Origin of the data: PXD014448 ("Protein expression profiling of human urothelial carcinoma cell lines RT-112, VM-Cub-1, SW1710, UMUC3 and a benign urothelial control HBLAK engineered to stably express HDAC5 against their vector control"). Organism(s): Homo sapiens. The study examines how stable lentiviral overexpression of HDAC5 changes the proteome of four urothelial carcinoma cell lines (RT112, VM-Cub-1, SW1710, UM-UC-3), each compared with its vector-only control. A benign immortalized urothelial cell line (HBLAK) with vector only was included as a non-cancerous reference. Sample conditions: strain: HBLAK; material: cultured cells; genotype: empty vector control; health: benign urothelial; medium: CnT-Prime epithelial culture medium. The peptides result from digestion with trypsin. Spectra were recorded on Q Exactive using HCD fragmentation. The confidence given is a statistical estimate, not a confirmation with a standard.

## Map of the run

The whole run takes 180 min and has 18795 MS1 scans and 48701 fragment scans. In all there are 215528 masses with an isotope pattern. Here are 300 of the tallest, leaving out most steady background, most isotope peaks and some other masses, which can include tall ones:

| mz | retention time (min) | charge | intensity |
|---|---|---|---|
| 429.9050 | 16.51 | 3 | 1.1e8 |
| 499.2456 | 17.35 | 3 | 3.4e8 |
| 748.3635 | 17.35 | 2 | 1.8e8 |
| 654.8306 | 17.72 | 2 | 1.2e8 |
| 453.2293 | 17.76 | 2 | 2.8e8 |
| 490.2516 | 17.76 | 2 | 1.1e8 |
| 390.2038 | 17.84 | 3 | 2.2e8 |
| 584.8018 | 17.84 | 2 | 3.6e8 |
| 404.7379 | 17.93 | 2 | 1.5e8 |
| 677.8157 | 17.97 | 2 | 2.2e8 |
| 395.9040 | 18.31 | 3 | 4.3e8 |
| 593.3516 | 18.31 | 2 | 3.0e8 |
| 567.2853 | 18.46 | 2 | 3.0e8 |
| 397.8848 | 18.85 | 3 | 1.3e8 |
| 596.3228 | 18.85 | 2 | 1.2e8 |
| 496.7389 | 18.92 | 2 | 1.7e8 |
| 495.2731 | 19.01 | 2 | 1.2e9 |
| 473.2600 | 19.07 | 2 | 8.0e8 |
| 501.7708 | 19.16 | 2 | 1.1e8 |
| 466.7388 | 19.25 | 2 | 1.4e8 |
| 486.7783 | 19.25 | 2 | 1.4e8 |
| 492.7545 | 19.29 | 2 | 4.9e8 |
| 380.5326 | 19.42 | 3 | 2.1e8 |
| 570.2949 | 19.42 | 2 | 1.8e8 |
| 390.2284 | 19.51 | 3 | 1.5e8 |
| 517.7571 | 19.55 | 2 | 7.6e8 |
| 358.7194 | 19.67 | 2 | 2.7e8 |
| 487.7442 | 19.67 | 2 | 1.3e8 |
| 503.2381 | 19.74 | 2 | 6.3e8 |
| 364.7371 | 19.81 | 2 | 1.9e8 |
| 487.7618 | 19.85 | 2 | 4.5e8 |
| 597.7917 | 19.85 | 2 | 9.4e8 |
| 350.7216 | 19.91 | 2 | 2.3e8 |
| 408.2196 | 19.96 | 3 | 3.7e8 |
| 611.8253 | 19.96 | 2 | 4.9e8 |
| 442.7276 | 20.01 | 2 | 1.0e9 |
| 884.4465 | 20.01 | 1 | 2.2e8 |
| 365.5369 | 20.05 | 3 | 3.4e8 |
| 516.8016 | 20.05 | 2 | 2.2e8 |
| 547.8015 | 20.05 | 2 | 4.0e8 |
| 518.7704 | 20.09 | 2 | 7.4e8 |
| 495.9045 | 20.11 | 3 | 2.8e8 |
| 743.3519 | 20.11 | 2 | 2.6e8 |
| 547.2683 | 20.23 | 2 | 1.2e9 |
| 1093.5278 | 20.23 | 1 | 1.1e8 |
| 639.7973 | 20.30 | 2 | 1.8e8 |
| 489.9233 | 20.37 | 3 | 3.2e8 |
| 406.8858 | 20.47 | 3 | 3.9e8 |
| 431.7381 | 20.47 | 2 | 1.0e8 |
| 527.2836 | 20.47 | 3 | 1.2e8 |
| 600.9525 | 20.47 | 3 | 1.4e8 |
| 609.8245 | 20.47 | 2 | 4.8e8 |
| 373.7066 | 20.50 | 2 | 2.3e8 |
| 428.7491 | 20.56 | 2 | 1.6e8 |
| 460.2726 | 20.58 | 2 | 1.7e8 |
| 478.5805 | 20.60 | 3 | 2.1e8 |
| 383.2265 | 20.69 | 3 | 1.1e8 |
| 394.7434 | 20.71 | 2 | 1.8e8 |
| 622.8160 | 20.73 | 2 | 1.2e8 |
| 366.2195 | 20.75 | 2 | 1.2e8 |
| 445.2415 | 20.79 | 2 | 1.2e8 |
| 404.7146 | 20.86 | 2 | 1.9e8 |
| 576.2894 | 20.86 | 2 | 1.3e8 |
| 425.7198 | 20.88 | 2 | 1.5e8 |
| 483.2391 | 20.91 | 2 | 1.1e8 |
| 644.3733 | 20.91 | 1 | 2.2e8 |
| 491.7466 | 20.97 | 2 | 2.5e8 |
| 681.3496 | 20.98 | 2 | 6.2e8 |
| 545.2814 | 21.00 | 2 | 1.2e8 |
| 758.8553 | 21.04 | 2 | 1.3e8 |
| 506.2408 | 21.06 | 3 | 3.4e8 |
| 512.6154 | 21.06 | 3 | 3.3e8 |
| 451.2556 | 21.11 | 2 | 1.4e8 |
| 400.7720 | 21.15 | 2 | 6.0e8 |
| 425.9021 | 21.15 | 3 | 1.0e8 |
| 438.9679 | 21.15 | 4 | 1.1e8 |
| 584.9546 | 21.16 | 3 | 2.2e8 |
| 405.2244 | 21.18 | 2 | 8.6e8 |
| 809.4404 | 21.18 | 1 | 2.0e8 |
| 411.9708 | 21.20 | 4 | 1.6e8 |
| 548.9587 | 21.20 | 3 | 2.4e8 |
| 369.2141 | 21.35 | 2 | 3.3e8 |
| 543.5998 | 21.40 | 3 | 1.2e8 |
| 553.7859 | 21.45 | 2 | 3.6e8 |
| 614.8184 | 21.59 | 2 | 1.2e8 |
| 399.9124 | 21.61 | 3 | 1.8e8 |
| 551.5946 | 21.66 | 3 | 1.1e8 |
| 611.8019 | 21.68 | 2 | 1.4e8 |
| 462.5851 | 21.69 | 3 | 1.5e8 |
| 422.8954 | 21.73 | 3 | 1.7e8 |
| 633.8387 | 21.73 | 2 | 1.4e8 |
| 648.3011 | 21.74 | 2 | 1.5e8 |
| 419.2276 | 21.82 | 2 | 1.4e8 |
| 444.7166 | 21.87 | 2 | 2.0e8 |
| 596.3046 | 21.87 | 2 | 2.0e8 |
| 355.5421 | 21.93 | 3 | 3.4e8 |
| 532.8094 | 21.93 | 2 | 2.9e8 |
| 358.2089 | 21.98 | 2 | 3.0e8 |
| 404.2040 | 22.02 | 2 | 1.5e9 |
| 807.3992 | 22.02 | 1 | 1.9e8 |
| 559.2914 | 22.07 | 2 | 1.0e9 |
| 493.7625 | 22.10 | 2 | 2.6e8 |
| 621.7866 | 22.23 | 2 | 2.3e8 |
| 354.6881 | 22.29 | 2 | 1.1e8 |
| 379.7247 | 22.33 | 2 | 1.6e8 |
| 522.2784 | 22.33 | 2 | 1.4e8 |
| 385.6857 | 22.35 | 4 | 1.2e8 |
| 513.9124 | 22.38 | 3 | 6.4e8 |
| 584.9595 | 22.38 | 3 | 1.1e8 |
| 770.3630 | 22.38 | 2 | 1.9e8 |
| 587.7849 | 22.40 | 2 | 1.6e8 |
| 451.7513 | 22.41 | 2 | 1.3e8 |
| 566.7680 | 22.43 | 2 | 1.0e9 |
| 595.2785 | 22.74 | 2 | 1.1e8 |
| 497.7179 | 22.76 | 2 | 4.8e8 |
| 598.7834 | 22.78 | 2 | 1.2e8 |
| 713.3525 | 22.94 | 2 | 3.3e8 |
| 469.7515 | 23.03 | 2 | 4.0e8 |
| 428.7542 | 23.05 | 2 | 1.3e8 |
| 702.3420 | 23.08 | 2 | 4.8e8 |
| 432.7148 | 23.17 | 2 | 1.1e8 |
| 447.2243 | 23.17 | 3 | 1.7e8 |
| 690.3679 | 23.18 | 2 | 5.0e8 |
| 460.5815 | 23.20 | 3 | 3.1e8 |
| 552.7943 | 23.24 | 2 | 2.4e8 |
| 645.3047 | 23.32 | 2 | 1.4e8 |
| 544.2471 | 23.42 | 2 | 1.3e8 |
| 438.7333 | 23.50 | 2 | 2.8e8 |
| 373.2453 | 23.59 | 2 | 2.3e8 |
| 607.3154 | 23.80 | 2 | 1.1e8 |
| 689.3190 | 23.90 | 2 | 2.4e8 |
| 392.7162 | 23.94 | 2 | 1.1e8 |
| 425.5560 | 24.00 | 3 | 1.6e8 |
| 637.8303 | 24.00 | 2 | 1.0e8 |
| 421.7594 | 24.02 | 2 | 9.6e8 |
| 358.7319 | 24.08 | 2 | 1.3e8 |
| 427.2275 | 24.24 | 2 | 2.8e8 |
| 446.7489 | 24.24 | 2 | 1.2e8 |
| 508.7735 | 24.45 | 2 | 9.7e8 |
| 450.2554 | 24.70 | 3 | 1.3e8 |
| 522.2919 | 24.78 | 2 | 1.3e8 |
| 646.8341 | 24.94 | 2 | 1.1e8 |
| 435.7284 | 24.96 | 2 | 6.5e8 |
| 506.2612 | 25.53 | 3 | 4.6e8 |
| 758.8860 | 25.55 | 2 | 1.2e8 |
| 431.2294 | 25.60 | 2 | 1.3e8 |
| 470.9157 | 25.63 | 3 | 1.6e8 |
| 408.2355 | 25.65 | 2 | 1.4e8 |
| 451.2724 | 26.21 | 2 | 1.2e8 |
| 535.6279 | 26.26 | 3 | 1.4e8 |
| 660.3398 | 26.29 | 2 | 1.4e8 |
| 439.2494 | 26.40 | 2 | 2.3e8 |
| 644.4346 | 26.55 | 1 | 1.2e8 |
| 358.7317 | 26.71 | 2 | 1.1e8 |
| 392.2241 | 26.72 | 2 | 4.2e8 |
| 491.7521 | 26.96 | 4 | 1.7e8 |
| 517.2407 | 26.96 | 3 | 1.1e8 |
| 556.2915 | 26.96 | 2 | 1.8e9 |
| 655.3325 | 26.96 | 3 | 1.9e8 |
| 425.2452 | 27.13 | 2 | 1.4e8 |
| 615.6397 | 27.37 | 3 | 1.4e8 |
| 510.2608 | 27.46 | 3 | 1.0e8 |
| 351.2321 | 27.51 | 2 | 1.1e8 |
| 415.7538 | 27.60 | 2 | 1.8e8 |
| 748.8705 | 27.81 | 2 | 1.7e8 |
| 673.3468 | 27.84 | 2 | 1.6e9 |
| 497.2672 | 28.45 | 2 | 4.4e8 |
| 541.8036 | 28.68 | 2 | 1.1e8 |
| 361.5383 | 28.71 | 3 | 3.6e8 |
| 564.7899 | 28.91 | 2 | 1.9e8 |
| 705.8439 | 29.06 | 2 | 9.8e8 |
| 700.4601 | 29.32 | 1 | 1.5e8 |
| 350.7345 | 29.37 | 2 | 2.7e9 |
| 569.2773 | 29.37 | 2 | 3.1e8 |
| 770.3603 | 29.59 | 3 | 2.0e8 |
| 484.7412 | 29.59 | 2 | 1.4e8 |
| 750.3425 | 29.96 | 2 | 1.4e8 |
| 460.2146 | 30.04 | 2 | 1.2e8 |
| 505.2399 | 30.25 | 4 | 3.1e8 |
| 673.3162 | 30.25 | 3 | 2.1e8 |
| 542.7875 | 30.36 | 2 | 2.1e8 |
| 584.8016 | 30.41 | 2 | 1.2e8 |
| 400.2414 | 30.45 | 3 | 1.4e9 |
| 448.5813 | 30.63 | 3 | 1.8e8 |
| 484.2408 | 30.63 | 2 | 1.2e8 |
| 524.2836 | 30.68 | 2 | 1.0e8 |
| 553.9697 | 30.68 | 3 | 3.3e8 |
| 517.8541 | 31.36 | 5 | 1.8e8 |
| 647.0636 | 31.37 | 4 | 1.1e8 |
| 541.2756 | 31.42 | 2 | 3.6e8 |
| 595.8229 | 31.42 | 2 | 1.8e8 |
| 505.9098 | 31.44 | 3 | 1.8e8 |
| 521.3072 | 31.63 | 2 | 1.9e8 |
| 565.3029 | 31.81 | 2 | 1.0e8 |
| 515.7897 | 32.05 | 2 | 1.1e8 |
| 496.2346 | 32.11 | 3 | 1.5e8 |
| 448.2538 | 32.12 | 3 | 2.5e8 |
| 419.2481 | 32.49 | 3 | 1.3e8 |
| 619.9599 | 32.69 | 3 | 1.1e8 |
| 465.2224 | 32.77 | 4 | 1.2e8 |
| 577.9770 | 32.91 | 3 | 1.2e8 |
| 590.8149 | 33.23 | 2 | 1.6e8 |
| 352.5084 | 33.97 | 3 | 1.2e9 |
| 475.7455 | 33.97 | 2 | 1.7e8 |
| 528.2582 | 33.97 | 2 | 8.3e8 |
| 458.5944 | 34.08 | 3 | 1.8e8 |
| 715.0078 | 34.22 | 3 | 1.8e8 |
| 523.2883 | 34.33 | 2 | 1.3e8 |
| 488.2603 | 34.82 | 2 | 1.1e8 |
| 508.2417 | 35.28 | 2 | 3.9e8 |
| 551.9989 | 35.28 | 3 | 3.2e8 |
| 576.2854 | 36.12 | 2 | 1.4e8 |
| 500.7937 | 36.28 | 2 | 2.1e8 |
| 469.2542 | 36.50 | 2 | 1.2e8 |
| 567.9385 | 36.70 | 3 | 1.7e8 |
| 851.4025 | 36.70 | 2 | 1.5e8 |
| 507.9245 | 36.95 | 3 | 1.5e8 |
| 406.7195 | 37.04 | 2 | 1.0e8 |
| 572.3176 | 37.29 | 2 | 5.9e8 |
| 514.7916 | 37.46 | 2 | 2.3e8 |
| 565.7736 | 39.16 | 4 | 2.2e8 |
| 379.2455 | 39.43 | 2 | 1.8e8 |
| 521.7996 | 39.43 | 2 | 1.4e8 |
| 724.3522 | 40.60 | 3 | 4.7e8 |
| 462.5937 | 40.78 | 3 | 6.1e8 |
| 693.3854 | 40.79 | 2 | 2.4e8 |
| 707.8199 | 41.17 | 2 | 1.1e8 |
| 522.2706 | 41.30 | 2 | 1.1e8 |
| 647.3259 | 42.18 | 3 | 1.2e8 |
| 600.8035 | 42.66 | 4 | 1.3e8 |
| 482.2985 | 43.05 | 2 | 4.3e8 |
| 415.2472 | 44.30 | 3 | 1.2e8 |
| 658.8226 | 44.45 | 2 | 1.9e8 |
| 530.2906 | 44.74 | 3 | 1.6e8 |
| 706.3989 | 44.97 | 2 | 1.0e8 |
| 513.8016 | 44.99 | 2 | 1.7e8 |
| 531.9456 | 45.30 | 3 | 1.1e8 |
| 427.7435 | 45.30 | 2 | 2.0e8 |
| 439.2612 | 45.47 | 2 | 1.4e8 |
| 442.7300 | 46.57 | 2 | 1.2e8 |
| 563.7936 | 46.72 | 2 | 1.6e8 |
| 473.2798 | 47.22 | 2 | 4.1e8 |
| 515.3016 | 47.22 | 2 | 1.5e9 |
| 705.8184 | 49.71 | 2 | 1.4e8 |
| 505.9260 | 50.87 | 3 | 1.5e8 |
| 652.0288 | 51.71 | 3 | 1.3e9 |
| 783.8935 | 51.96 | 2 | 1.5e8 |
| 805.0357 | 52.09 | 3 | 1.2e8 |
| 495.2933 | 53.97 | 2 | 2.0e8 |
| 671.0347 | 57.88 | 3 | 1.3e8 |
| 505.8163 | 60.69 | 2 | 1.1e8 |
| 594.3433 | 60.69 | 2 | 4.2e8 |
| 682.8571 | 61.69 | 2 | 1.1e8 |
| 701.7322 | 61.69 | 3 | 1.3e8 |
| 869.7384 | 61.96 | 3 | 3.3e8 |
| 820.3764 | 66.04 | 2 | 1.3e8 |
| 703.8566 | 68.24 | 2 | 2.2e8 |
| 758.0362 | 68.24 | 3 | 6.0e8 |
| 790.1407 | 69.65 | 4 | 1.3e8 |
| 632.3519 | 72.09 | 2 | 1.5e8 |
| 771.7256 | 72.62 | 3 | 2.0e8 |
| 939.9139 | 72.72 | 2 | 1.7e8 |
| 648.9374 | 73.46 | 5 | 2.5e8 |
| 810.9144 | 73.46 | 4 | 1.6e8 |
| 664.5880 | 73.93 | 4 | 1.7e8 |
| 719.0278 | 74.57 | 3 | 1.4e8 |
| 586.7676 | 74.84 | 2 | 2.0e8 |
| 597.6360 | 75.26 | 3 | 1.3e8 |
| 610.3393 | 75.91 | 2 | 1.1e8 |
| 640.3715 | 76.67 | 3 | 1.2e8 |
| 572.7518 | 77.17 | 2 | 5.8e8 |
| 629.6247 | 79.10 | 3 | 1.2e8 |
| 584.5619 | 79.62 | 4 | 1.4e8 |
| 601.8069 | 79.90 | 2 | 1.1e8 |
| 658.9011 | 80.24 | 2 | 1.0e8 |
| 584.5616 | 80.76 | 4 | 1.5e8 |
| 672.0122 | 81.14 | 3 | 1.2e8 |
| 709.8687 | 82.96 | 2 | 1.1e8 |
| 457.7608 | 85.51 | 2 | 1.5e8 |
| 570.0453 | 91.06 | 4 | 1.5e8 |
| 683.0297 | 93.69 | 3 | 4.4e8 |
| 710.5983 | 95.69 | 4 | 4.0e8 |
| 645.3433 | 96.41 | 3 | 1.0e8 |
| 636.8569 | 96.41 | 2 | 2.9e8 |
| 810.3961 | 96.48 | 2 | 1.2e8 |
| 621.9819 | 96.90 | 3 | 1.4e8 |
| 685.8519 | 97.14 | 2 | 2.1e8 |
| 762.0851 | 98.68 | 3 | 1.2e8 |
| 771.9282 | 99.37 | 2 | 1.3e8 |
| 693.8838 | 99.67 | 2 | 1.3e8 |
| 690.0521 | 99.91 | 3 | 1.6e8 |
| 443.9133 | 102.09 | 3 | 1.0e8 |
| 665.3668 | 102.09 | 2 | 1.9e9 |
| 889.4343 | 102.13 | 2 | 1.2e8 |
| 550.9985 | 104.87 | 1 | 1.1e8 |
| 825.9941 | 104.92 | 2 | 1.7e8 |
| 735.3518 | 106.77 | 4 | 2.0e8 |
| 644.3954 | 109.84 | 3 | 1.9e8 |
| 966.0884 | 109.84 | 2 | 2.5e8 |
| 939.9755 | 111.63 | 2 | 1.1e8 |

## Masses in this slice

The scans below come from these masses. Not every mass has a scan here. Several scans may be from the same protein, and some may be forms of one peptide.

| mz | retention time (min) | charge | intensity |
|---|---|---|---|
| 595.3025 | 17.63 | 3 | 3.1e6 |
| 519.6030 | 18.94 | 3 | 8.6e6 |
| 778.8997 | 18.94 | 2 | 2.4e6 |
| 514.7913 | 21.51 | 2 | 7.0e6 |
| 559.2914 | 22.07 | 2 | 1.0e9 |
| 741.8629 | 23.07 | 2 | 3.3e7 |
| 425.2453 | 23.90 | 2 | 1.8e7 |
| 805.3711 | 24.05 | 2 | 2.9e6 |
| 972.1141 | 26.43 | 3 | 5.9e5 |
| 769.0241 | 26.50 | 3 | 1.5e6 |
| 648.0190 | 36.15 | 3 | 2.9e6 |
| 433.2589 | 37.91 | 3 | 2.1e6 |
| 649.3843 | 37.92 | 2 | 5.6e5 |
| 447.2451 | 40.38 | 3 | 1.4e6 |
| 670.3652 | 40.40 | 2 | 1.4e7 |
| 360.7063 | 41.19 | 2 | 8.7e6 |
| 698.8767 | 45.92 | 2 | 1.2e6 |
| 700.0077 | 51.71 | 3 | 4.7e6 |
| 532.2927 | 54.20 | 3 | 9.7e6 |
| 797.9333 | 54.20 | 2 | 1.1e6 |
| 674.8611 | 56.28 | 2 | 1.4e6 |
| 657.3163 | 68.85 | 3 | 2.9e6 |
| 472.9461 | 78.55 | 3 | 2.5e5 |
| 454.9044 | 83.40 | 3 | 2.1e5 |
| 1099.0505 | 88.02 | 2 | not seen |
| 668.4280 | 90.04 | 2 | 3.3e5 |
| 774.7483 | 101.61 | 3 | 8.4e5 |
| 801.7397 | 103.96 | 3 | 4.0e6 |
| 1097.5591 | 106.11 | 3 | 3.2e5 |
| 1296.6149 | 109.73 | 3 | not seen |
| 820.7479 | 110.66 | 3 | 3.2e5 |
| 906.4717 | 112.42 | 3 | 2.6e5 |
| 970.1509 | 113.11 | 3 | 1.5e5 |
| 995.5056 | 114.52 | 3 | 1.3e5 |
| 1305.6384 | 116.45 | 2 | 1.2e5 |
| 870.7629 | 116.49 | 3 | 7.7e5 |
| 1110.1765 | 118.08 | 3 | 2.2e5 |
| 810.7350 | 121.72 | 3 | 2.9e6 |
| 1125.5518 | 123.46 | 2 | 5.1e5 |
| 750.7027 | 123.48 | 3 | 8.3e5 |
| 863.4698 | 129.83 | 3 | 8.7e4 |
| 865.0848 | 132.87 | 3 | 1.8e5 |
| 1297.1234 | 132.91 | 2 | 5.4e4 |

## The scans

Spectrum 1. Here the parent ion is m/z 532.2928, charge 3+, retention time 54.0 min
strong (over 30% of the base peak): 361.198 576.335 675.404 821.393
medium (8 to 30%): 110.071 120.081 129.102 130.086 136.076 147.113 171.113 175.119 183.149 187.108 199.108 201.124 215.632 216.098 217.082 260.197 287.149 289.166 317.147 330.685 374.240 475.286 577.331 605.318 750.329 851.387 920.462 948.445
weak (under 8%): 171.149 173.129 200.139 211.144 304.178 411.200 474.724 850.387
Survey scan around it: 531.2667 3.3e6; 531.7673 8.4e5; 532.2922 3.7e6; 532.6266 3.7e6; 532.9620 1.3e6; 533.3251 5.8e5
Putative peptide: FRGPFTDVVTTNLK
Conf.: confident, 99%
Explained peaks: {"Imm-F": 120.081, "y1-18": 129.102, "y1-17": 130.086, "y1": 147.113, "VT-28 internal": 173.129, "VT internal": 201.124, "TN internal": 216.098, "TD internal": 217.082, "y2": 260.197, "b2-17": 287.149, "b2": 304.178, "TTN internal": 317.147, "b3": 361.198, "y3": 374.240, "b7^2+": 411.200, "y4": 475.286, "y5": 576.335, "b5": 605.318, "y6": 675.404, "b7": 821.393, "b8": 920.462}

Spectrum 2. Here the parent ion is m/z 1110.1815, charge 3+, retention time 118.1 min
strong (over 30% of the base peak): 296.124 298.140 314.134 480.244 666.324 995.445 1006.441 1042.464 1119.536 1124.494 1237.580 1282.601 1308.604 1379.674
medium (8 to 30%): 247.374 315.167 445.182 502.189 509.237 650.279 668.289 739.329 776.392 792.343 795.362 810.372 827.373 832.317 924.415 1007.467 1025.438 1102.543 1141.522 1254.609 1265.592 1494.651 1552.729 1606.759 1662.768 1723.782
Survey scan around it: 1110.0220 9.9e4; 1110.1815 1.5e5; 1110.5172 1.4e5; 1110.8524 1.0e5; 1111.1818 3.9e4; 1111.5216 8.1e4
Putative peptide: K(cam)SDLFQDDLYPDTAGPEAALEAEEWFEGK
Conf.: doubtful, 30%
Other candidates: (cam)-KSDLFQDDLYPDTAGPEAALEAEEWFEGK - doubtful, 15%; another sequence or form - tentative, 55%
Explained peaks, assuming the first: {"PDT-18 internal": 296.124, "PEA internal": 298.140, "PDT internal": 314.134, "y3-18": 315.167, "y4": 480.244, "y5": 666.324, "b12-17^2+": 739.329, "b6": 776.392, "y6": 795.362, "y7": 924.415, "y8": 995.445, "b8": 1006.441, "b9": 1119.536, "y9": 1124.494, "y10": 1237.580, "b10-17": 1265.592, "b10": 1282.601, "y11": 1308.604, "b11": 1379.674, "b12": 1494.651, "y15": 1662.768, "b15": 1723.782}

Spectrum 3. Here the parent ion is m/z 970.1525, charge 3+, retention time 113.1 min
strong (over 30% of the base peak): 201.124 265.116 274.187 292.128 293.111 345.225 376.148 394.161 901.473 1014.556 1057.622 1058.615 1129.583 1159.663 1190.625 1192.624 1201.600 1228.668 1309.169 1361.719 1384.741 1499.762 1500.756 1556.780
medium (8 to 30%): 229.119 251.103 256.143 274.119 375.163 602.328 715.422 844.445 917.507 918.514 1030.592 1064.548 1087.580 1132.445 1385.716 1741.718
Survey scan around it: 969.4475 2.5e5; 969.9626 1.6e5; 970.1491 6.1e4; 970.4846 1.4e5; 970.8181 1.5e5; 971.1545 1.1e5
Putative peptide: YETLFQALDRN(deam)GDGVVDIGELQEGLR
Conf.: leaning, 70%
Other candidates: YETLFQALDR(cit)NGDGVVDIGELQEGLR - doubtful, 10%; YETLFQ(deam)ALDRNGDGVVDIGELQEGLR - doubtful, 5%; another sequence or form - doubtful, 15%
Explained peaks, assuming the first: {"LD-28 internal": 201.124, "LD internal": 229.119, "a2": 265.116, "b2": 293.111, "y3": 345.225, "b3-18": 376.148, "b3": 394.161, "y5": 602.328, "y6": 715.422, "y7": 844.445, "y8": 901.473, "y9": 1014.556, "y10": 1129.583, "y22^2+": 1201.600, "y11": 1228.668, "y13": 1384.741, "y14": 1499.762, "y15": 1556.780}

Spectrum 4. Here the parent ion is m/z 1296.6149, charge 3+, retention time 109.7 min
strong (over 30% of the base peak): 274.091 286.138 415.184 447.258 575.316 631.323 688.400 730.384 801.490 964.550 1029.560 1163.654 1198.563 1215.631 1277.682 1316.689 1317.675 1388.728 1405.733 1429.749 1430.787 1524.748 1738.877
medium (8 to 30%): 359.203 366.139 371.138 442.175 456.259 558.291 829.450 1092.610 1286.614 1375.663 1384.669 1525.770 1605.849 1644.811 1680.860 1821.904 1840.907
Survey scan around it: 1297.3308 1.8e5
Putative peptide: RLGEPEDC(cam)AGIVSFLC(cam)SEDASYITGETVVVGGGTPSR at M+2
Conf.: fairly confident, 90%
Explained peaks: {"TPS internal": 286.138, "y3": 359.203, "IVSF internal": 447.258, "b4": 456.259, "y7": 631.323, "y8": 730.384, "y9": 829.450, "y11": 1029.560, "b11": 1198.563, "y13": 1215.631, "y25-17^2+": 1286.614, "y14": 1316.689, "b13": 1384.669, "y15": 1429.749, "b15": 1644.811}

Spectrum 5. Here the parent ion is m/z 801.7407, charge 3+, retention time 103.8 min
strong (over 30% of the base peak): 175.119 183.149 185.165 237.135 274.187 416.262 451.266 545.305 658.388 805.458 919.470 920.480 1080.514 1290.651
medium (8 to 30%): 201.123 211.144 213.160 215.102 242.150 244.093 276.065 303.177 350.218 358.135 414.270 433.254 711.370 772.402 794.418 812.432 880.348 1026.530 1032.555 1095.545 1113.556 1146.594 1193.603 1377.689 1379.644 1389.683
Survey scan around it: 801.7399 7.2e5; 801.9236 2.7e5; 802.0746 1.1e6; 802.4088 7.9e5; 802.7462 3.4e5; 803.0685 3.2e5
Putative peptide: VHLTPYTVDSPIC(cam)DFLELQR
Conf.: confident, 99%
Explained peaks: {"y1": 175.119, "PI-28 internal": 183.149, "TV internal": 201.123, "PI internal": 211.144, "VD internal": 215.102, "b2": 237.135, "LQ internal": 242.150, "C(cam)D internal": 276.065, "y2": 303.177, "b3": 350.218, "y3": 416.262, "b4-18": 433.254, "b4": 451.266, "y4": 545.305, "y5": 658.388, "b7-18": 794.418, "y6": 805.458, "b7": 812.432, "y7": 920.480, "b9": 1026.530, "y8": 1080.514, "b10-18": 1095.545, "b10": 1113.556, "y9": 1193.603, "y10": 1290.651, "y11": 1377.689}

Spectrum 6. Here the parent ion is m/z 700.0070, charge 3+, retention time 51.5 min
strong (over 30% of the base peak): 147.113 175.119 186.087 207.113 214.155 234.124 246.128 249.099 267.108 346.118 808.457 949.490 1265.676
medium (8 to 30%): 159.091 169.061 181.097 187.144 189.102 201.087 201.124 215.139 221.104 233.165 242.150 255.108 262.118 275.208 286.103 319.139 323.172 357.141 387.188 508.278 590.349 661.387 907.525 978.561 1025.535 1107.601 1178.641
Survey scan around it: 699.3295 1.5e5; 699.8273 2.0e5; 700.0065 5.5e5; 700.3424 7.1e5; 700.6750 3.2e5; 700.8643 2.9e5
Putative peptide: ANC(cam)IDSTASAEAVFASEVKK
Conf.: confident, 99%
Explained peaks: {"y1": 147.113, "b2-17": 169.061, "b2": 186.087, "y2": 275.208, "b3": 346.118, "ASEV internal": 387.188, "y5": 590.349, "y6": 661.387, "y7": 808.457, "y8": 907.525, "y9": 978.561, "y10": 1107.601, "y11": 1178.641, "y12": 1265.676}

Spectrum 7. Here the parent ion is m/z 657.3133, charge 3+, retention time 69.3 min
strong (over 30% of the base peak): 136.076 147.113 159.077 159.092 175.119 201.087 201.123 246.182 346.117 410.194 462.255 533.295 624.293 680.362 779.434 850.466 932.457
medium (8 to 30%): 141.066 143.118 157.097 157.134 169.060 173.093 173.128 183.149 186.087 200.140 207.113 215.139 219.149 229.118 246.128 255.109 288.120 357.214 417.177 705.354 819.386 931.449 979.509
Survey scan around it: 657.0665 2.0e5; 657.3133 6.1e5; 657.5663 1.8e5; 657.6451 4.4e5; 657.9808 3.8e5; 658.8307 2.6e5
Against scan 6, the neutral mass is about 128.08 Da lighter. The peaks in common include scan 6's b2, b3 and y1. Shifted by that mass: scan 6's y6 to 533.295 (y5 here), y7 to 680.362 (y6 here), y8 to 779.434 (y7 here), y9 to 850.466 (y8 here), y10 to 979.509 (y9 here).
Putative peptide: ANC(cam)IDSTASAEAVFASEVK
Conf.: confident, 99%
Explained peaks: {"y1": 147.113, "b2-17": 169.060, "b2": 186.087, "y2": 246.182, "SAE internal": 288.120, "b3": 346.117, "y3-18": 357.214, "y4": 462.255, "y5": 533.295, "y6": 680.362, "y7": 779.434, "y8": 850.466, "y9": 979.509}

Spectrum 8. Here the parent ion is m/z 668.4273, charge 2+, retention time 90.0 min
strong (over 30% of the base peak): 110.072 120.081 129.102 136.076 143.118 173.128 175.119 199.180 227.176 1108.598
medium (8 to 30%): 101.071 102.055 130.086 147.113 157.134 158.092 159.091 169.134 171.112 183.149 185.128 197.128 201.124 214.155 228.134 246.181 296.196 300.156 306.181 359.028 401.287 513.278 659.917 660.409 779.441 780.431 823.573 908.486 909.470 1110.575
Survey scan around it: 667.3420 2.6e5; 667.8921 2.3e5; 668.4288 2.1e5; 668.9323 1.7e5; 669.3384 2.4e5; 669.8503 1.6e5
Putative peptide: RIQDLIPVLLR
Conf.: doubtful, 35%
Other candidates: LLVLGRKHMLR - doubtful, 10%; another sequence or form - tentative, 55%
Explained peaks, assuming the first: {"Imm-Q": 101.071, "y1-17": 158.092, "y1": 175.119, "y3": 401.287, "b4": 513.278, "precursor-17^2+": 659.917, "y7": 823.573}

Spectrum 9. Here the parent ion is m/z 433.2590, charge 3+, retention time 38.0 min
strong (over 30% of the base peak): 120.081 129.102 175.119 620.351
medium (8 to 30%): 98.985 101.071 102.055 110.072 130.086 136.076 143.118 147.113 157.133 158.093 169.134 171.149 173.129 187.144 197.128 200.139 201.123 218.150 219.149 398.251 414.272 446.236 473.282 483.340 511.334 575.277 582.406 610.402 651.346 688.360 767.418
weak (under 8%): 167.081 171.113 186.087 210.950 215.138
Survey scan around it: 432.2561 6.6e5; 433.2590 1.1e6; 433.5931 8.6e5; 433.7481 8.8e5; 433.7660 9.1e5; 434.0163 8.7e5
Putative peptide: RGALIVLEGVDR
Conf.: confident, 99%
Explained peaks: {"Imm-E": 102.055, "y1-17": 158.093, "y1": 175.119, "b4": 398.251, "y4": 446.236, "a5": 483.340, "b5": 511.334, "y5": 575.277, "a6": 582.406, "b6": 610.402, "y6": 688.360}

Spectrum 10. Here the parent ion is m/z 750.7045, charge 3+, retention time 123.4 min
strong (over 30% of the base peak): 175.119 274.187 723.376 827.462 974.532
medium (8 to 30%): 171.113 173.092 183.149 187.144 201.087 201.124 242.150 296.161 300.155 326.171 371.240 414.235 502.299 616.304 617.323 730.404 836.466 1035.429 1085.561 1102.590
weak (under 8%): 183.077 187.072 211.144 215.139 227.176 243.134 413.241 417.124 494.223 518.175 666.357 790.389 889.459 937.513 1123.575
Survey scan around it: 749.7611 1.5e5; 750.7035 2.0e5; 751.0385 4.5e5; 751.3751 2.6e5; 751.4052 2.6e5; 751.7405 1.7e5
Putative peptide: EALTDADDFGLQFPLDLDVR
Conf.: confident, 99%
Explained peaks: {"GL internal": 171.113, "a2": 173.092, "y1": 175.119, "b2-18": 183.077, "PL-28 internal": 183.149, "DA internal": 187.072, "LT-28 internal": 187.144, "b2": 201.087, "PL internal": 211.144, "LT internal": 215.139, "LQ internal": 242.150, "y2": 274.187, "b3-18": 296.161, "PLD internal": 326.171, "y7^2+": 414.235, "DADD internal": 417.124, "y4": 502.299, "y5": 617.323, "y6": 730.404, "y7": 827.462, "y8": 974.532, "b10": 1035.429, "y9-17": 1085.561, "y9": 1102.590}

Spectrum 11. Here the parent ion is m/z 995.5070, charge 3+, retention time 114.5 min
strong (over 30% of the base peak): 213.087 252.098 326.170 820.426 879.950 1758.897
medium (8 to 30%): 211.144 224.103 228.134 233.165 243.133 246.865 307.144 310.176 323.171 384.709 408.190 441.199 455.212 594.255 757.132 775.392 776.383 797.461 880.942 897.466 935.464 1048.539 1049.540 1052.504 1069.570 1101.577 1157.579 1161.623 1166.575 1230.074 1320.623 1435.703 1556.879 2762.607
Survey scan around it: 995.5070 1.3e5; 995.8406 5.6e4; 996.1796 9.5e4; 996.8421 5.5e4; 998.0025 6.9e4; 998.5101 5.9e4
Putative peptide: VTPDIEESLLEPENEKILDILGETC(cam)K
Conf.: fairly confident, 90%
Explained peaks: {"y2": 307.144, "PDI internal": 326.170, "y3": 408.190, "PDIE internal": 455.212, "y5": 594.255, "y7": 820.426, "y15^2+": 879.950, "y8": 935.464, "y9": 1048.539, "y10": 1161.623, "y15": 1758.897}

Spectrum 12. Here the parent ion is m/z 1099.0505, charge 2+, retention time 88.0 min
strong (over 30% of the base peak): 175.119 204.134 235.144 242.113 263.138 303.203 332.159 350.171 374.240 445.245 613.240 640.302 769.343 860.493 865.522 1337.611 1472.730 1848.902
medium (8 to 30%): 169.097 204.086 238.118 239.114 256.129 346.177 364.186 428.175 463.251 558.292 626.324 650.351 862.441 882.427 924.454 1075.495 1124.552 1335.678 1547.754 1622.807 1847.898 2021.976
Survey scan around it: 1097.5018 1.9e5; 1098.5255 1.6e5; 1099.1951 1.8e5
Putative peptide: VYSIYVHTVC(cam)DPLFEAVGK
Conf.: confident, 99%
Explained peaks: {"y2": 204.134, "a2": 235.144, "HT internal": 239.114, "b2": 263.138, "y3": 303.203, "b3-18": 332.159, "YSI-18 internal": 346.177, "b3": 350.171, "YSI internal": 364.186, "y4": 374.240, "b4-18": 445.245, "b4": 463.251, "PLFEA internal": 558.292, "b5": 626.324, "y6": 650.351, "y8": 860.493, "b7": 862.441, "y16^2+": 924.454, "y12": 1335.678, "b11": 1337.611, "y13": 1472.730, "b13": 1547.754}

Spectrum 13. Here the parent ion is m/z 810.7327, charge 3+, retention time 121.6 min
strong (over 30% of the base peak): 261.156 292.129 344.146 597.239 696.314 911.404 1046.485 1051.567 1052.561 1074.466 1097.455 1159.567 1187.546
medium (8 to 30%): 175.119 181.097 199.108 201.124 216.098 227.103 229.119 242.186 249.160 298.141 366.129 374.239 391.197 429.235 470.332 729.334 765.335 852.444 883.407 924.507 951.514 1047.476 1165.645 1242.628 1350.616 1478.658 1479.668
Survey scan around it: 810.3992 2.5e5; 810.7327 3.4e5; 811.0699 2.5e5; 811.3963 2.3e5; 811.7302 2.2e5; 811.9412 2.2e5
Putative peptide: no reliable match

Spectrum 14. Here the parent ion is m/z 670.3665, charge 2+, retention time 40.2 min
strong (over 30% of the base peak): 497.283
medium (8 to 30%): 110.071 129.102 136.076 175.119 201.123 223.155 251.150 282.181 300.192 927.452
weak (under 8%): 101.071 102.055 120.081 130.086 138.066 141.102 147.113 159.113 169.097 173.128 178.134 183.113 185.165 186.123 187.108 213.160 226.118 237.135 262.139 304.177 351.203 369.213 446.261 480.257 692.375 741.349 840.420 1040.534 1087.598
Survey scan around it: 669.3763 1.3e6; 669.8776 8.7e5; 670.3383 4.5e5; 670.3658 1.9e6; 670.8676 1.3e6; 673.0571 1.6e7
Putative peptide: LSVISVEDPPQR
Conf.: confident, 99%
Explained peaks: {"Imm-Q": 101.071, "Imm-E": 102.055, "SV-28 internal": 159.113, "SV-18 internal": 169.097, "a2": 173.128, "y1": 175.119, "b2-18": 183.113, "VI-28 internal": 185.165, "SV internal": 187.108, "b2": 201.123, "VI internal": 213.160, "PQ internal": 226.118, "b3-18": 282.181, "b3": 300.192, "y4-17": 480.257, "y4": 497.283, "y6": 741.349, "y7": 840.420, "y8": 927.452, "y9": 1040.534}

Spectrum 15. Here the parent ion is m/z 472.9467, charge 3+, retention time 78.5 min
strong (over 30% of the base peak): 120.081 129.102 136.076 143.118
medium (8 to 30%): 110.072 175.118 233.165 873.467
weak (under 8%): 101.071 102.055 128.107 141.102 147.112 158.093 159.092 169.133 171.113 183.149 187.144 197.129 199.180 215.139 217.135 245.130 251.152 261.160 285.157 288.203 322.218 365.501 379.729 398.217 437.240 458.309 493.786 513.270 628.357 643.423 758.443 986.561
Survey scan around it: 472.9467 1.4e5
Putative peptide: GLFIIDDK(cam)GILR
Conf.: leaning, 75%
Other candidates: another sequence or form - doubtful, 25%
Explained peaks: {"Imm-F": 120.081, "a2": 143.118, "y1-17": 158.093, "b2": 171.113, "y1": 175.118, "LF-28 internal": 233.165, "LF internal": 261.160, "y2": 288.203, "y5^2+": 322.218, "y6^2+": 379.729, "y7^2+": 437.240, "y4": 458.309, "y8^2+": 493.786, "y5": 643.423, "y6": 758.443, "y7": 873.467, "y8": 986.561}

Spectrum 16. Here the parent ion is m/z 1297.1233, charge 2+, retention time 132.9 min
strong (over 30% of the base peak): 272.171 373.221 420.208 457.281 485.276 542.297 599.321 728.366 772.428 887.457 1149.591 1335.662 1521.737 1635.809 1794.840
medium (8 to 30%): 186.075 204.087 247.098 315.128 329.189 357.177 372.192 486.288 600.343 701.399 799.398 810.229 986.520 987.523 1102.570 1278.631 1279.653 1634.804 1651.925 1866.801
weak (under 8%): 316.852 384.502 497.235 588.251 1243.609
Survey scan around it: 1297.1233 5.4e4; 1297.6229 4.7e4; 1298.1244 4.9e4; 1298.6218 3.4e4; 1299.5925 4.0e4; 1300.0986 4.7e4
Putative peptide: (pyro)-QLFIGGEAC(cam)LWGEYVDATNLTPR
Conf.: confident, 99%
Explained peaks: {"y2": 272.171, "GGEA internal": 315.128, "IGGE internal": 357.177, "b3": 372.192, "y3": 373.221, "a4": 457.281, "b4": 485.276, "b5": 542.297, "b6": 599.321, "y5": 600.343, "y6": 701.399, "b7": 728.366, "y7": 772.428, "b8": 799.398, "y8": 887.457, "y9": 986.520, "y9 isotope": 987.523, "y10": 1149.591, "y11": 1278.631, "y12": 1335.662, "y13": 1521.737, "y14": 1634.804, "y14 isotope": 1635.809, "y15": 1794.840}

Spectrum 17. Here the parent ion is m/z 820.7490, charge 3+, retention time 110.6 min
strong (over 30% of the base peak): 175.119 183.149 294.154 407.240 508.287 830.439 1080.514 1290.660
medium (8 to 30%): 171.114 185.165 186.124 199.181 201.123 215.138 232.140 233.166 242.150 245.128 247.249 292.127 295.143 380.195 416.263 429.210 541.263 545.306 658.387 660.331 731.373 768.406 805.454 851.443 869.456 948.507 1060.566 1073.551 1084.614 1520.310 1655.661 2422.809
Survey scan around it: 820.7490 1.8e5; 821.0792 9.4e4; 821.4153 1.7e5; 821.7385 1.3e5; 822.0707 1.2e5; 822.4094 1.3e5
Relative to scan 5, the neutral mass is about 57.02 Da heavier. Recurring here: that scan's y1, y3, y4, y5, y6, y8 and y10. Shifted by that mass: that scan's b2 to 294.154, b3 to 407.240, b4 to 508.287, b7 to 869.456.
Putative peptide: (cam)-VHLTPYTVDSPIC(cam)DFLELQR
Conf.: leaning, 70%
Other candidates: another sequence or form - doubtful, 30%
Explained peaks: {"y1": 175.119, "TV internal": 201.123, "LT internal": 215.138, "LQ internal": 242.150, "b2": 294.154, "b3": 407.240, "y3": 416.263, "b4": 508.287, "y4": 545.306, "y5": 658.387, "b6": 768.406, "y6": 805.454, "b7-18": 851.443, "b7": 869.456, "y8": 1080.514, "y10": 1290.660}

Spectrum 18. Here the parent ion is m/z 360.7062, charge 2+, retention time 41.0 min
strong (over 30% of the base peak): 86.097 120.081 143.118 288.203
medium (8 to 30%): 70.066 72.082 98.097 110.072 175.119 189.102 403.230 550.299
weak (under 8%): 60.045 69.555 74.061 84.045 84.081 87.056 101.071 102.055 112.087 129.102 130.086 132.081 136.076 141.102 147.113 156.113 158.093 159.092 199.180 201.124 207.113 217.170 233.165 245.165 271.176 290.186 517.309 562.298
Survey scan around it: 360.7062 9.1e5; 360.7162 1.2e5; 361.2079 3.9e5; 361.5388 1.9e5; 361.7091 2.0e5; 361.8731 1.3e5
Putative peptide: GIFQGAK
Conf.: fairly confident, 95%
Explained peaks: {"Imm-Q-17": 84.045, "Imm-K-17": 84.081, "Imm-L/I": 86.097, "Imm-Q": 101.071, "Imm-F": 120.081, "y1-18": 129.102, "y1-17": 130.086, "a2": 143.118, "y1": 147.113, "y2-17": 201.124, "a3": 290.186, "y4": 403.230, "y5": 550.299}

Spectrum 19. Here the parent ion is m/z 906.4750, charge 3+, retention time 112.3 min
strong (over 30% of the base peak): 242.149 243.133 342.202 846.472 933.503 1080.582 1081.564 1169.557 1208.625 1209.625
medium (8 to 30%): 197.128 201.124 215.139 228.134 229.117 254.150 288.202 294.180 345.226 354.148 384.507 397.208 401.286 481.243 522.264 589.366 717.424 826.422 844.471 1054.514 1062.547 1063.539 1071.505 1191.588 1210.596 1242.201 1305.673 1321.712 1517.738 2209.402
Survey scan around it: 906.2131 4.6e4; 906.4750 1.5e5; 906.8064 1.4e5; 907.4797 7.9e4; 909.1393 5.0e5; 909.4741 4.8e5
Putative peptide: IEVLQNELDDVQLQFSEQSTLIR
Conf.: confident, 99%
Explained peaks: {"EV-28 internal": 201.124, "a2": 215.139, "VQ internal": 228.134, "EV internal": 229.117, "LQ internal": 242.149, "b2": 243.133, "y2": 288.202, "b3": 342.202, "y3": 401.286, "y5": 589.366, "y6": 717.424, "b7": 826.422, "y7": 846.472, "y8": 933.503, "y9-18": 1062.547, "y9-17": 1063.539, "b10": 1169.557, "y10-17": 1191.588, "y10": 1208.625, "y10 isotope": 1209.625, "y11": 1321.712}

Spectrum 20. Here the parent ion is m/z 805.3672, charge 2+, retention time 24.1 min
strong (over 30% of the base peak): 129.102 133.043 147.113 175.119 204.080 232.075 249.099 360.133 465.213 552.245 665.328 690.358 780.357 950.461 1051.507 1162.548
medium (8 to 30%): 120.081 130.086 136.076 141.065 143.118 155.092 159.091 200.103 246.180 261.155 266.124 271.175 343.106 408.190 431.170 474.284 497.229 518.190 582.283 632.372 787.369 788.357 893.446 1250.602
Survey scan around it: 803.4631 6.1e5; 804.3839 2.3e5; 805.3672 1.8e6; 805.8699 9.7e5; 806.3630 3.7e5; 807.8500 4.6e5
Putative peptide: C(cam)AQAQTGIDLSGC(cam)TK
Conf.: confident, 99%
Explained peaks: {"y1-18": 129.102, "y1-17": 130.086, "a1": 133.043, "y1": 147.113, "AQ internal": 200.103, "a2": 204.080, "b2": 232.075, "b3-17": 343.106, "b3": 360.133, "y3": 408.190, "b4": 431.170, "y4": 465.213, "y5": 552.245, "y6": 665.328, "y7": 780.357, "y8": 893.446, "y9": 950.461, "y10": 1051.507, "y11-17": 1162.548, "y12": 1250.602}

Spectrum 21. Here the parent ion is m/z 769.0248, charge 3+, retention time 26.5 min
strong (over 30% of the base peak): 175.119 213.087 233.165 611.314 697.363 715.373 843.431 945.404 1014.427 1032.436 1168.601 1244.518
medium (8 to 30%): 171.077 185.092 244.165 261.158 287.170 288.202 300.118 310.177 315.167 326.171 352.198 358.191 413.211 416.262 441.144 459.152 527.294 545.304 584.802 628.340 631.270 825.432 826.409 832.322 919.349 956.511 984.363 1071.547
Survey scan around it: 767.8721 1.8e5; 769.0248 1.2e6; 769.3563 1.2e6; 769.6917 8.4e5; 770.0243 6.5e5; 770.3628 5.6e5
Putative peptide: not identified

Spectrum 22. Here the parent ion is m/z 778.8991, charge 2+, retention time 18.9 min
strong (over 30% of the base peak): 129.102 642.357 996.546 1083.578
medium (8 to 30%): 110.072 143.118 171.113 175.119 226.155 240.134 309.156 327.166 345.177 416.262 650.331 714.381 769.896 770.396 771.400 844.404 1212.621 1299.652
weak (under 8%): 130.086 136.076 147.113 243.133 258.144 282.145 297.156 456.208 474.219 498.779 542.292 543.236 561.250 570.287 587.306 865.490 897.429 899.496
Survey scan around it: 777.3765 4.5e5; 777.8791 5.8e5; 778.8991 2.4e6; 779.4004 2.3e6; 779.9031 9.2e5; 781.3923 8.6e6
Putative peptide: (ac)-SKSESPKEPEQLR
Conf.: confident, 99%
Explained peaks: {"y1": 175.119, "PK internal": 226.155, "b2-18": 240.134, "b2": 258.144, "b3-18": 327.166, "b3": 345.177, "y3": 416.262, "b4-18": 456.208, "b4": 474.219, "y8^2+": 498.779, "y9^2+": 542.292, "b5-18": 543.236, "b5": 561.250, "y5": 642.357, "y11^2+": 650.331, "y12^2+": 714.381, "precursor-18^2+": 769.896, "precursor-18^2+ isotope": 770.396, "y6": 771.400, "b8-18": 897.429, "y7": 899.496, "y8": 996.546, "y9": 1083.578, "y10": 1212.621, "y11": 1299.652}

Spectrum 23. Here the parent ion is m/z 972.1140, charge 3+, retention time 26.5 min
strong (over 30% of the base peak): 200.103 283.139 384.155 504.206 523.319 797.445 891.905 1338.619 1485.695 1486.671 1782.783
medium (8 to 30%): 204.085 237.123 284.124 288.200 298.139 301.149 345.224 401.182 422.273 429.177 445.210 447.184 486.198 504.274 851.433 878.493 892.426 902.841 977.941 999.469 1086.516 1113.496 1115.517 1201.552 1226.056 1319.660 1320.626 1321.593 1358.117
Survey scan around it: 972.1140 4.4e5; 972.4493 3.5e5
Putative peptide: QATYGYYLGNPAEFHDSSDHHTFKK at M+1
Conf.: tentative, 60%
Other candidates: QATYGYYLGN(deam)PAEFHDSSDHHTFKK - doubtful, 30%
Explained peaks, assuming the first: {"b2": 200.103, "b3-18": 283.139, "b3-17": 284.124, "PAE internal": 298.139, "b3": 301.149, "YGY internal": 384.155, "y3": 422.273, "b4-17": 447.184, "b5-17": 504.206, "y4": 523.319, "y6": 797.445, "y15^2+": 891.905, "b9-18": 999.469, "y9": 1086.516, "b10-18": 1113.496, "y19^2+": 1115.517, "y10": 1201.552, "y11-18": 1320.626, "y11-17": 1321.593, "y11": 1338.619, "y12": 1485.695, "y15": 1782.783}

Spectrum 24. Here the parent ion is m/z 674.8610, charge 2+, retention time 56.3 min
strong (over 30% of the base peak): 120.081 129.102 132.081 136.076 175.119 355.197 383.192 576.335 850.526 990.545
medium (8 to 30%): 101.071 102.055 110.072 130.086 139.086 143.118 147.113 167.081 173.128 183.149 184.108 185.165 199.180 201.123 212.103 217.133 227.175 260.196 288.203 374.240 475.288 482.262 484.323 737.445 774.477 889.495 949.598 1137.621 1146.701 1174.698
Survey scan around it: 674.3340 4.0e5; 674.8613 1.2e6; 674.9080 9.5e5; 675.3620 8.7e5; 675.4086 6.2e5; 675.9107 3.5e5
Against scan 1, the neutral mass is about 246.15 Da lighter. The peaks in common include that scan's y1, y2, y3, y4 and y5.
Putative peptide: (cam)-GPFTDVVTTNLK
Conf.: leaning, 65%
Other candidates: another sequence or form - doubtful, 35%
Explained peaks: {"Imm-F": 120.081, "y1-18": 129.102, "y1-17": 130.086, "y1": 147.113, "a2": 184.108, "b2": 212.103, "y2": 260.196, "y3": 374.240, "y4": 475.288, "y5": 576.335, "y7": 774.477, "y8": 889.495, "y9": 990.545, "y10": 1137.621}

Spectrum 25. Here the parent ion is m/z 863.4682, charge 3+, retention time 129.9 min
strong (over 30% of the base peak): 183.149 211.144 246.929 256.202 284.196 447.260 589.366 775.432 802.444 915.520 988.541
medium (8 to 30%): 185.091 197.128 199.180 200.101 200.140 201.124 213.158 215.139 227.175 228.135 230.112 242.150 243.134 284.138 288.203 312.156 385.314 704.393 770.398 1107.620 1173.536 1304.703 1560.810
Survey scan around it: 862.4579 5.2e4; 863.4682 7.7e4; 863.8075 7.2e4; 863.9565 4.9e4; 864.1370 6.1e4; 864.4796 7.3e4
Putative peptide: (cam)-IIYLNQLLQEDSLNVADLTSLR
Conf.: doubtful, 35%
Other candidates: another sequence or form - leaning, 65%
Explained peaks: {"LT-18 internal": 197.128, "LL-28 internal": 199.180, "LN-28 internal": 200.140, "SL internal": 201.124, "LT internal": 215.139, "LL internal": 227.175, "LN internal": 228.135, "QL internal": 242.150, "a2": 256.202, "b2": 284.196, "y2": 288.203, "b3": 447.260, "y5": 589.366, "y6": 704.393, "y7": 775.432, "b6": 802.444, "b7": 915.520, "y9": 988.541}

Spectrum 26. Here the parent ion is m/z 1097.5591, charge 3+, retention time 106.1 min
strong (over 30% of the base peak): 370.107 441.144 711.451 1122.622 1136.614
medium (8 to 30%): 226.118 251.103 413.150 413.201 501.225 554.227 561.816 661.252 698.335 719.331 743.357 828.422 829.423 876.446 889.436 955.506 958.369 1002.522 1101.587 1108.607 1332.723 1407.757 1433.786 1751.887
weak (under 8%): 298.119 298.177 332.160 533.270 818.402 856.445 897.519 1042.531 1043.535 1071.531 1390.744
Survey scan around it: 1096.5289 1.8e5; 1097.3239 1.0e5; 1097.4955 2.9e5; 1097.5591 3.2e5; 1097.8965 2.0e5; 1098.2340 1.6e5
Putative peptide: (cam)-KEEEAVLVGGEWSPSLDGLDPQADPQVLVR
Conf.: doubtful, 20%
Other candidates: K(cam)EEEAVLVGGEWSPSLDGLDPQADPQVLVR - doubtful, 10%; another sequence or form - leaning, 70%
Explained peaks, assuming the first: {"PSL internal": 298.177, "PSLD internal": 413.201, "y10^2+": 561.816, "y6": 711.451, "b6": 743.357, "b7": 856.445, "y8": 897.519, "b8": 955.506, "y10": 1122.622, "y12-18": 1332.723, "y13-17": 1390.744, "y13": 1407.757}

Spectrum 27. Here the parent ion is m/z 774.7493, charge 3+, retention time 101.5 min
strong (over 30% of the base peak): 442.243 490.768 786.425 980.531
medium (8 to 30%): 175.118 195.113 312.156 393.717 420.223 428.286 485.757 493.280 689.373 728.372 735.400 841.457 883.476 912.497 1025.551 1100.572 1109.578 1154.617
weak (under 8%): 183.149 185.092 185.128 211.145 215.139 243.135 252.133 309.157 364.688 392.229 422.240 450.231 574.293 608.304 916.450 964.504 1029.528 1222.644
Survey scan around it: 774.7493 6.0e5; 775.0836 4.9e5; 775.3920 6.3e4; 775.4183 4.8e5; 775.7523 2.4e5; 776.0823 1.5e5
Putative peptide: TSPPGPAPGPGLALEPPPGLASWR
Conf.: fairly confident, 90%
Explained peaks: {"y1": 175.118, "SP internal": 185.092, "LA internal": 185.128, "PP internal": 195.113, "LE-28 internal": 215.139, "LE internal": 243.135, "PPG internal": 252.133, "PGPG internal": 309.157, "y7^2+": 393.717, "PPGPA internal": 420.223, "PGPGL internal": 422.240, "y8^2+": 442.243, "y9^2+": 490.768, "PGPGLA internal": 493.280, "b7": 608.304, "y6": 689.373, "y7": 786.425, "y8": 883.476, "b11": 916.450, "y9": 980.531, "b12": 1029.528, "b13": 1100.572, "y10": 1109.578}

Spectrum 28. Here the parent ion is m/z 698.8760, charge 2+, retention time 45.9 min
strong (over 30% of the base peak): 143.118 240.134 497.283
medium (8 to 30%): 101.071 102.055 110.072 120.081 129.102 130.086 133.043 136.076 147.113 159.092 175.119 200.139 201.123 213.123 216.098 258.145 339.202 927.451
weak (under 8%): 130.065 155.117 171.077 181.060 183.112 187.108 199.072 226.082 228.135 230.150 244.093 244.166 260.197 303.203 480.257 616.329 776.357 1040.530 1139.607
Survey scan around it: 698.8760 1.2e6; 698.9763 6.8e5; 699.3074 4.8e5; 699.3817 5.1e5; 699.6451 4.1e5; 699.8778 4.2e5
Putative peptide: (cam)-LSVISVEDPPQR
Conf.: doubtful, 35%
Other candidates: another sequence or form - leaning, 65%
Explained peaks: {"Imm-Q": 101.071, "Imm-E": 102.055, "a1": 143.118, "y1": 175.119, "IS-18 internal": 183.112, "SV internal": 187.108, "IS internal": 201.123, "a2": 230.150, "b2-18": 240.134, "b2": 258.145, "b3-18": 339.202, "y4-17": 480.257, "y4": 497.283, "y8": 927.451, "y9": 1040.530, "y10": 1139.607}

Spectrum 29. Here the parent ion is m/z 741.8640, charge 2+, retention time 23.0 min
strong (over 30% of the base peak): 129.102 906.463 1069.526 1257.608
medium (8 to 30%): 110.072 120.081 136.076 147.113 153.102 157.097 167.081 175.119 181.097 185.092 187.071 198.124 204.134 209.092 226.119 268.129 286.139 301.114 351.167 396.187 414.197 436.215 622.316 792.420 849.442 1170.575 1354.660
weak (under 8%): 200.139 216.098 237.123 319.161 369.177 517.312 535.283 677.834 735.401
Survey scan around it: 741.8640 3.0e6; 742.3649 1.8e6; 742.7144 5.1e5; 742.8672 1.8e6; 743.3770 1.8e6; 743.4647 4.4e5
Putative peptide: unknown

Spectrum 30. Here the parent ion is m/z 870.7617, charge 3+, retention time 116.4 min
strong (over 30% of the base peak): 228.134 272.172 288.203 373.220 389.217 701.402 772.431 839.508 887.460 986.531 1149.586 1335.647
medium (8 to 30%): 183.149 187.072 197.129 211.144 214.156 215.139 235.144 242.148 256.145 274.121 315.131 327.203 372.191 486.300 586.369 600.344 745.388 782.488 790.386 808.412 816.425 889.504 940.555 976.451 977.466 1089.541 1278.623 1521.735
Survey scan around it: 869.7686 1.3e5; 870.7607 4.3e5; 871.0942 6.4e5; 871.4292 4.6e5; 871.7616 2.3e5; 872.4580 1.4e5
Relative to scan 16, the neutral mass is about 17.03 Da heavier. The peaks in common include that scan's y6, y7, y8, y9, y10, y11, y12 and y13. Shifted by that mass: scan 16's b3 to 389.217, b7 to 745.388, b8 to 816.425.
Putative peptide: QLFIGGEAC(cam)LWGEYVDATNLTPR
Conf.: confident, 99%
Explained peaks: {"GE internal": 187.072, "LT-18 internal": 197.129, "a2": 214.156, "LT internal": 215.139, "NL internal": 228.134, "y4-17^2+": 235.144, "b2": 242.148, "y2": 272.172, "C(cam)L internal": 274.121, "GGEA internal": 315.131, "b3-17": 372.191, "y3": 373.220, "b3": 389.217, "y4": 486.300, "y5": 600.344, "y6": 701.402, "b7": 745.388, "y7": 772.431, "b8": 816.425, "y8": 887.460, "b9": 976.451, "y9": 986.531, "b10": 1089.541, "y10": 1149.586, "y11": 1278.623, "y12": 1335.647, "y13": 1521.735}

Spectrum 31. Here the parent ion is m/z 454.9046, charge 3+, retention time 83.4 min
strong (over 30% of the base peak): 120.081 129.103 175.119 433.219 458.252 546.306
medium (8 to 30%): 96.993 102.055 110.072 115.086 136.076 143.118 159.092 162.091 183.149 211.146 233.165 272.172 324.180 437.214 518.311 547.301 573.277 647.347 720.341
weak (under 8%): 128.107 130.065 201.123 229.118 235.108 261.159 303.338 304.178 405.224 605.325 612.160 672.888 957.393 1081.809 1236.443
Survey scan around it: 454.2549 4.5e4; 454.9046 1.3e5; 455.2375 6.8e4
Putative peptide: RFELPFDWPR
Conf.: confident, 99%
Explained peaks: {"Imm-E": 102.055, "Imm-F": 120.081, "Imm-W": 159.092, "y1": 175.119, "LP-28 internal": 183.149, "LP internal": 211.146, "y2": 272.172, "b2": 304.178, "a3": 405.224, "b3": 433.219, "y3": 458.252, "a4": 518.311, "b4": 546.306, "y4": 573.277, "y5": 720.341}

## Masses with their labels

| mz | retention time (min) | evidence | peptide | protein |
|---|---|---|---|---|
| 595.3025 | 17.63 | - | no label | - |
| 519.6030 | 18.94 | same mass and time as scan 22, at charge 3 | (ac)-SKSESPKEPEQLR | HNRNPA1 (or a close relative) |
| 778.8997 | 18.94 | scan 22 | (ac)-SKSESPKEPEQLR | HNRNPA1 (or a close relative) |
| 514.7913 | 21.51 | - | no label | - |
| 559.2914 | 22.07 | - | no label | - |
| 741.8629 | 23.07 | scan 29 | no label | - |
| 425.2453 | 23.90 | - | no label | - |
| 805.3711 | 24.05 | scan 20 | C(cam)AQAQTGIDLSGC(cam)TK | CCAR2 |
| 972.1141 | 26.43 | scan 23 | QATYGYYLGNPAEFHDSSDHHTFKK at M+1 (uncertain) | RCN1 |
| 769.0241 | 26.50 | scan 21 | no label | - |
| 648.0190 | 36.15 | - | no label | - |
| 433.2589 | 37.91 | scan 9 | RGALIVLEGVDR | DTYMK |
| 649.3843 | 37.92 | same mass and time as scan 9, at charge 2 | RGALIVLEGVDR | DTYMK |
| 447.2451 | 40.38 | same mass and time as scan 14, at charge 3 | LSVISVEDPPQR | ETFB |
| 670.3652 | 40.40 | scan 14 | LSVISVEDPPQR | ETFB |
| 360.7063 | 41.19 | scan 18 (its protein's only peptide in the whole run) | GIFQGAK | MIB2 (rests on one peptide) |
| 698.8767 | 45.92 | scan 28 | (cam)-LSVISVEDPPQR (only a guess) | ETFB, if the peptide is right |
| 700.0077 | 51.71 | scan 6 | ANC(cam)IDSTASAEAVFASEVKK | FBL |
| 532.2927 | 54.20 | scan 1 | FRGPFTDVVTTNLK | VAPB |
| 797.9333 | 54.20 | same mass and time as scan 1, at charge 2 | FRGPFTDVVTTNLK | VAPB |
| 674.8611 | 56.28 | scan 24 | (cam)-GPFTDVVTTNLK (uncertain) | VAPB (or a close relative), if the peptide is right |
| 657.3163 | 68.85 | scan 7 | ANC(cam)IDSTASAEAVFASEVK | FBL |
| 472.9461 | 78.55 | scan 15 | GLFIIDDK(cam)GILR (uncertain) | PRDX1 (or a close relative), if the peptide is right |
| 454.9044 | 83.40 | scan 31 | RFELPFDWPR | KMT2D |
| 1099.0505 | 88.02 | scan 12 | VYSIYVHTVC(cam)DPLFEAVGK | CAV1 |
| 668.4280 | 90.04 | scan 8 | RIQDLIPVLLR (only a guess) | COQ8B, if the peptide is right |
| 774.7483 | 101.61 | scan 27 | TSPPGPAPGPGLALEPPPGLASWR | NUDT19 |
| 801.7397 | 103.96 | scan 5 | VHLTPYTVDSPIC(cam)DFLELQR | CCAR2 |
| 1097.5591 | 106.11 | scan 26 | (cam)-KEEEAVLVGGEWSPSLDGLDPQADPQVLVR (only a guess) | CCAR2, if the peptide is right |
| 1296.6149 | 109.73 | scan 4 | RLGEPEDC(cam)AGIVSFLC(cam)SEDASYITGETVVVGGGTPSR at M+2 | DHRS4 |
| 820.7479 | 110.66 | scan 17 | (cam)-VHLTPYTVDSPIC(cam)DFLELQR (uncertain) | CCAR2, if the peptide is right |
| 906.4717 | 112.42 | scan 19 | IEVLQNELDDVQLQFSEQSTLIR | GOLGB1 |
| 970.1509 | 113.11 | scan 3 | YETLFQALDRN(deam)GDGVVDIGELQEGLR (site uncertain) | SLC25A24 |
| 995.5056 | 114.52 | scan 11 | VTPDIEESLLEPENEKILDILGETC(cam)K | SAFB2 |
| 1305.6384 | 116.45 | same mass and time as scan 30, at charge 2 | QLFIGGEAC(cam)LWGEYVDATNLTPR | HEXB |
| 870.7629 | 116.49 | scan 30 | QLFIGGEAC(cam)LWGEYVDATNLTPR | HEXB |
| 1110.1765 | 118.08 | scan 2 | K(cam)SDLFQDDLYPDTAGPEAALEAEEWFEGK (only a guess) | CORO1C, if the peptide is right |
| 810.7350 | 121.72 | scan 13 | no label | - |
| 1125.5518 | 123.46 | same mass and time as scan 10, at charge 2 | EALTDADDFGLQFPLDLDVR | PLSCR3 |
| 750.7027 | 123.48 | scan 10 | EALTDADDFGLQFPLDLDVR | PLSCR3 |
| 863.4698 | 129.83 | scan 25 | (cam)-IIYLNQLLQEDSLNVADLTSLR (only a guess) | PSME2, if the peptide is right |
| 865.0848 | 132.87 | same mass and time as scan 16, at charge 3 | (pyro)-QLFIGGEAC(cam)LWGEYVDATNLTPR | HEXB |
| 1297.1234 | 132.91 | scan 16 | (pyro)-QLFIGGEAC(cam)LWGEYVDATNLTPR | HEXB |

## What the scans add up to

- Scans 5 and 20: 2 peptides of Cell cycle and apoptosis regulator protein 2 (CCAR2, Q8N163). These scans cover residues 226-245 and 387-401 of its 923 residues. Scans 17 and 26 may belong here too.
- Scans 6 and 7: 2 peptides of rRNA 2'-O-methyltransferase fibrillarin (FBL, P22087). These scans cover residues 266-285 of its 321 residues.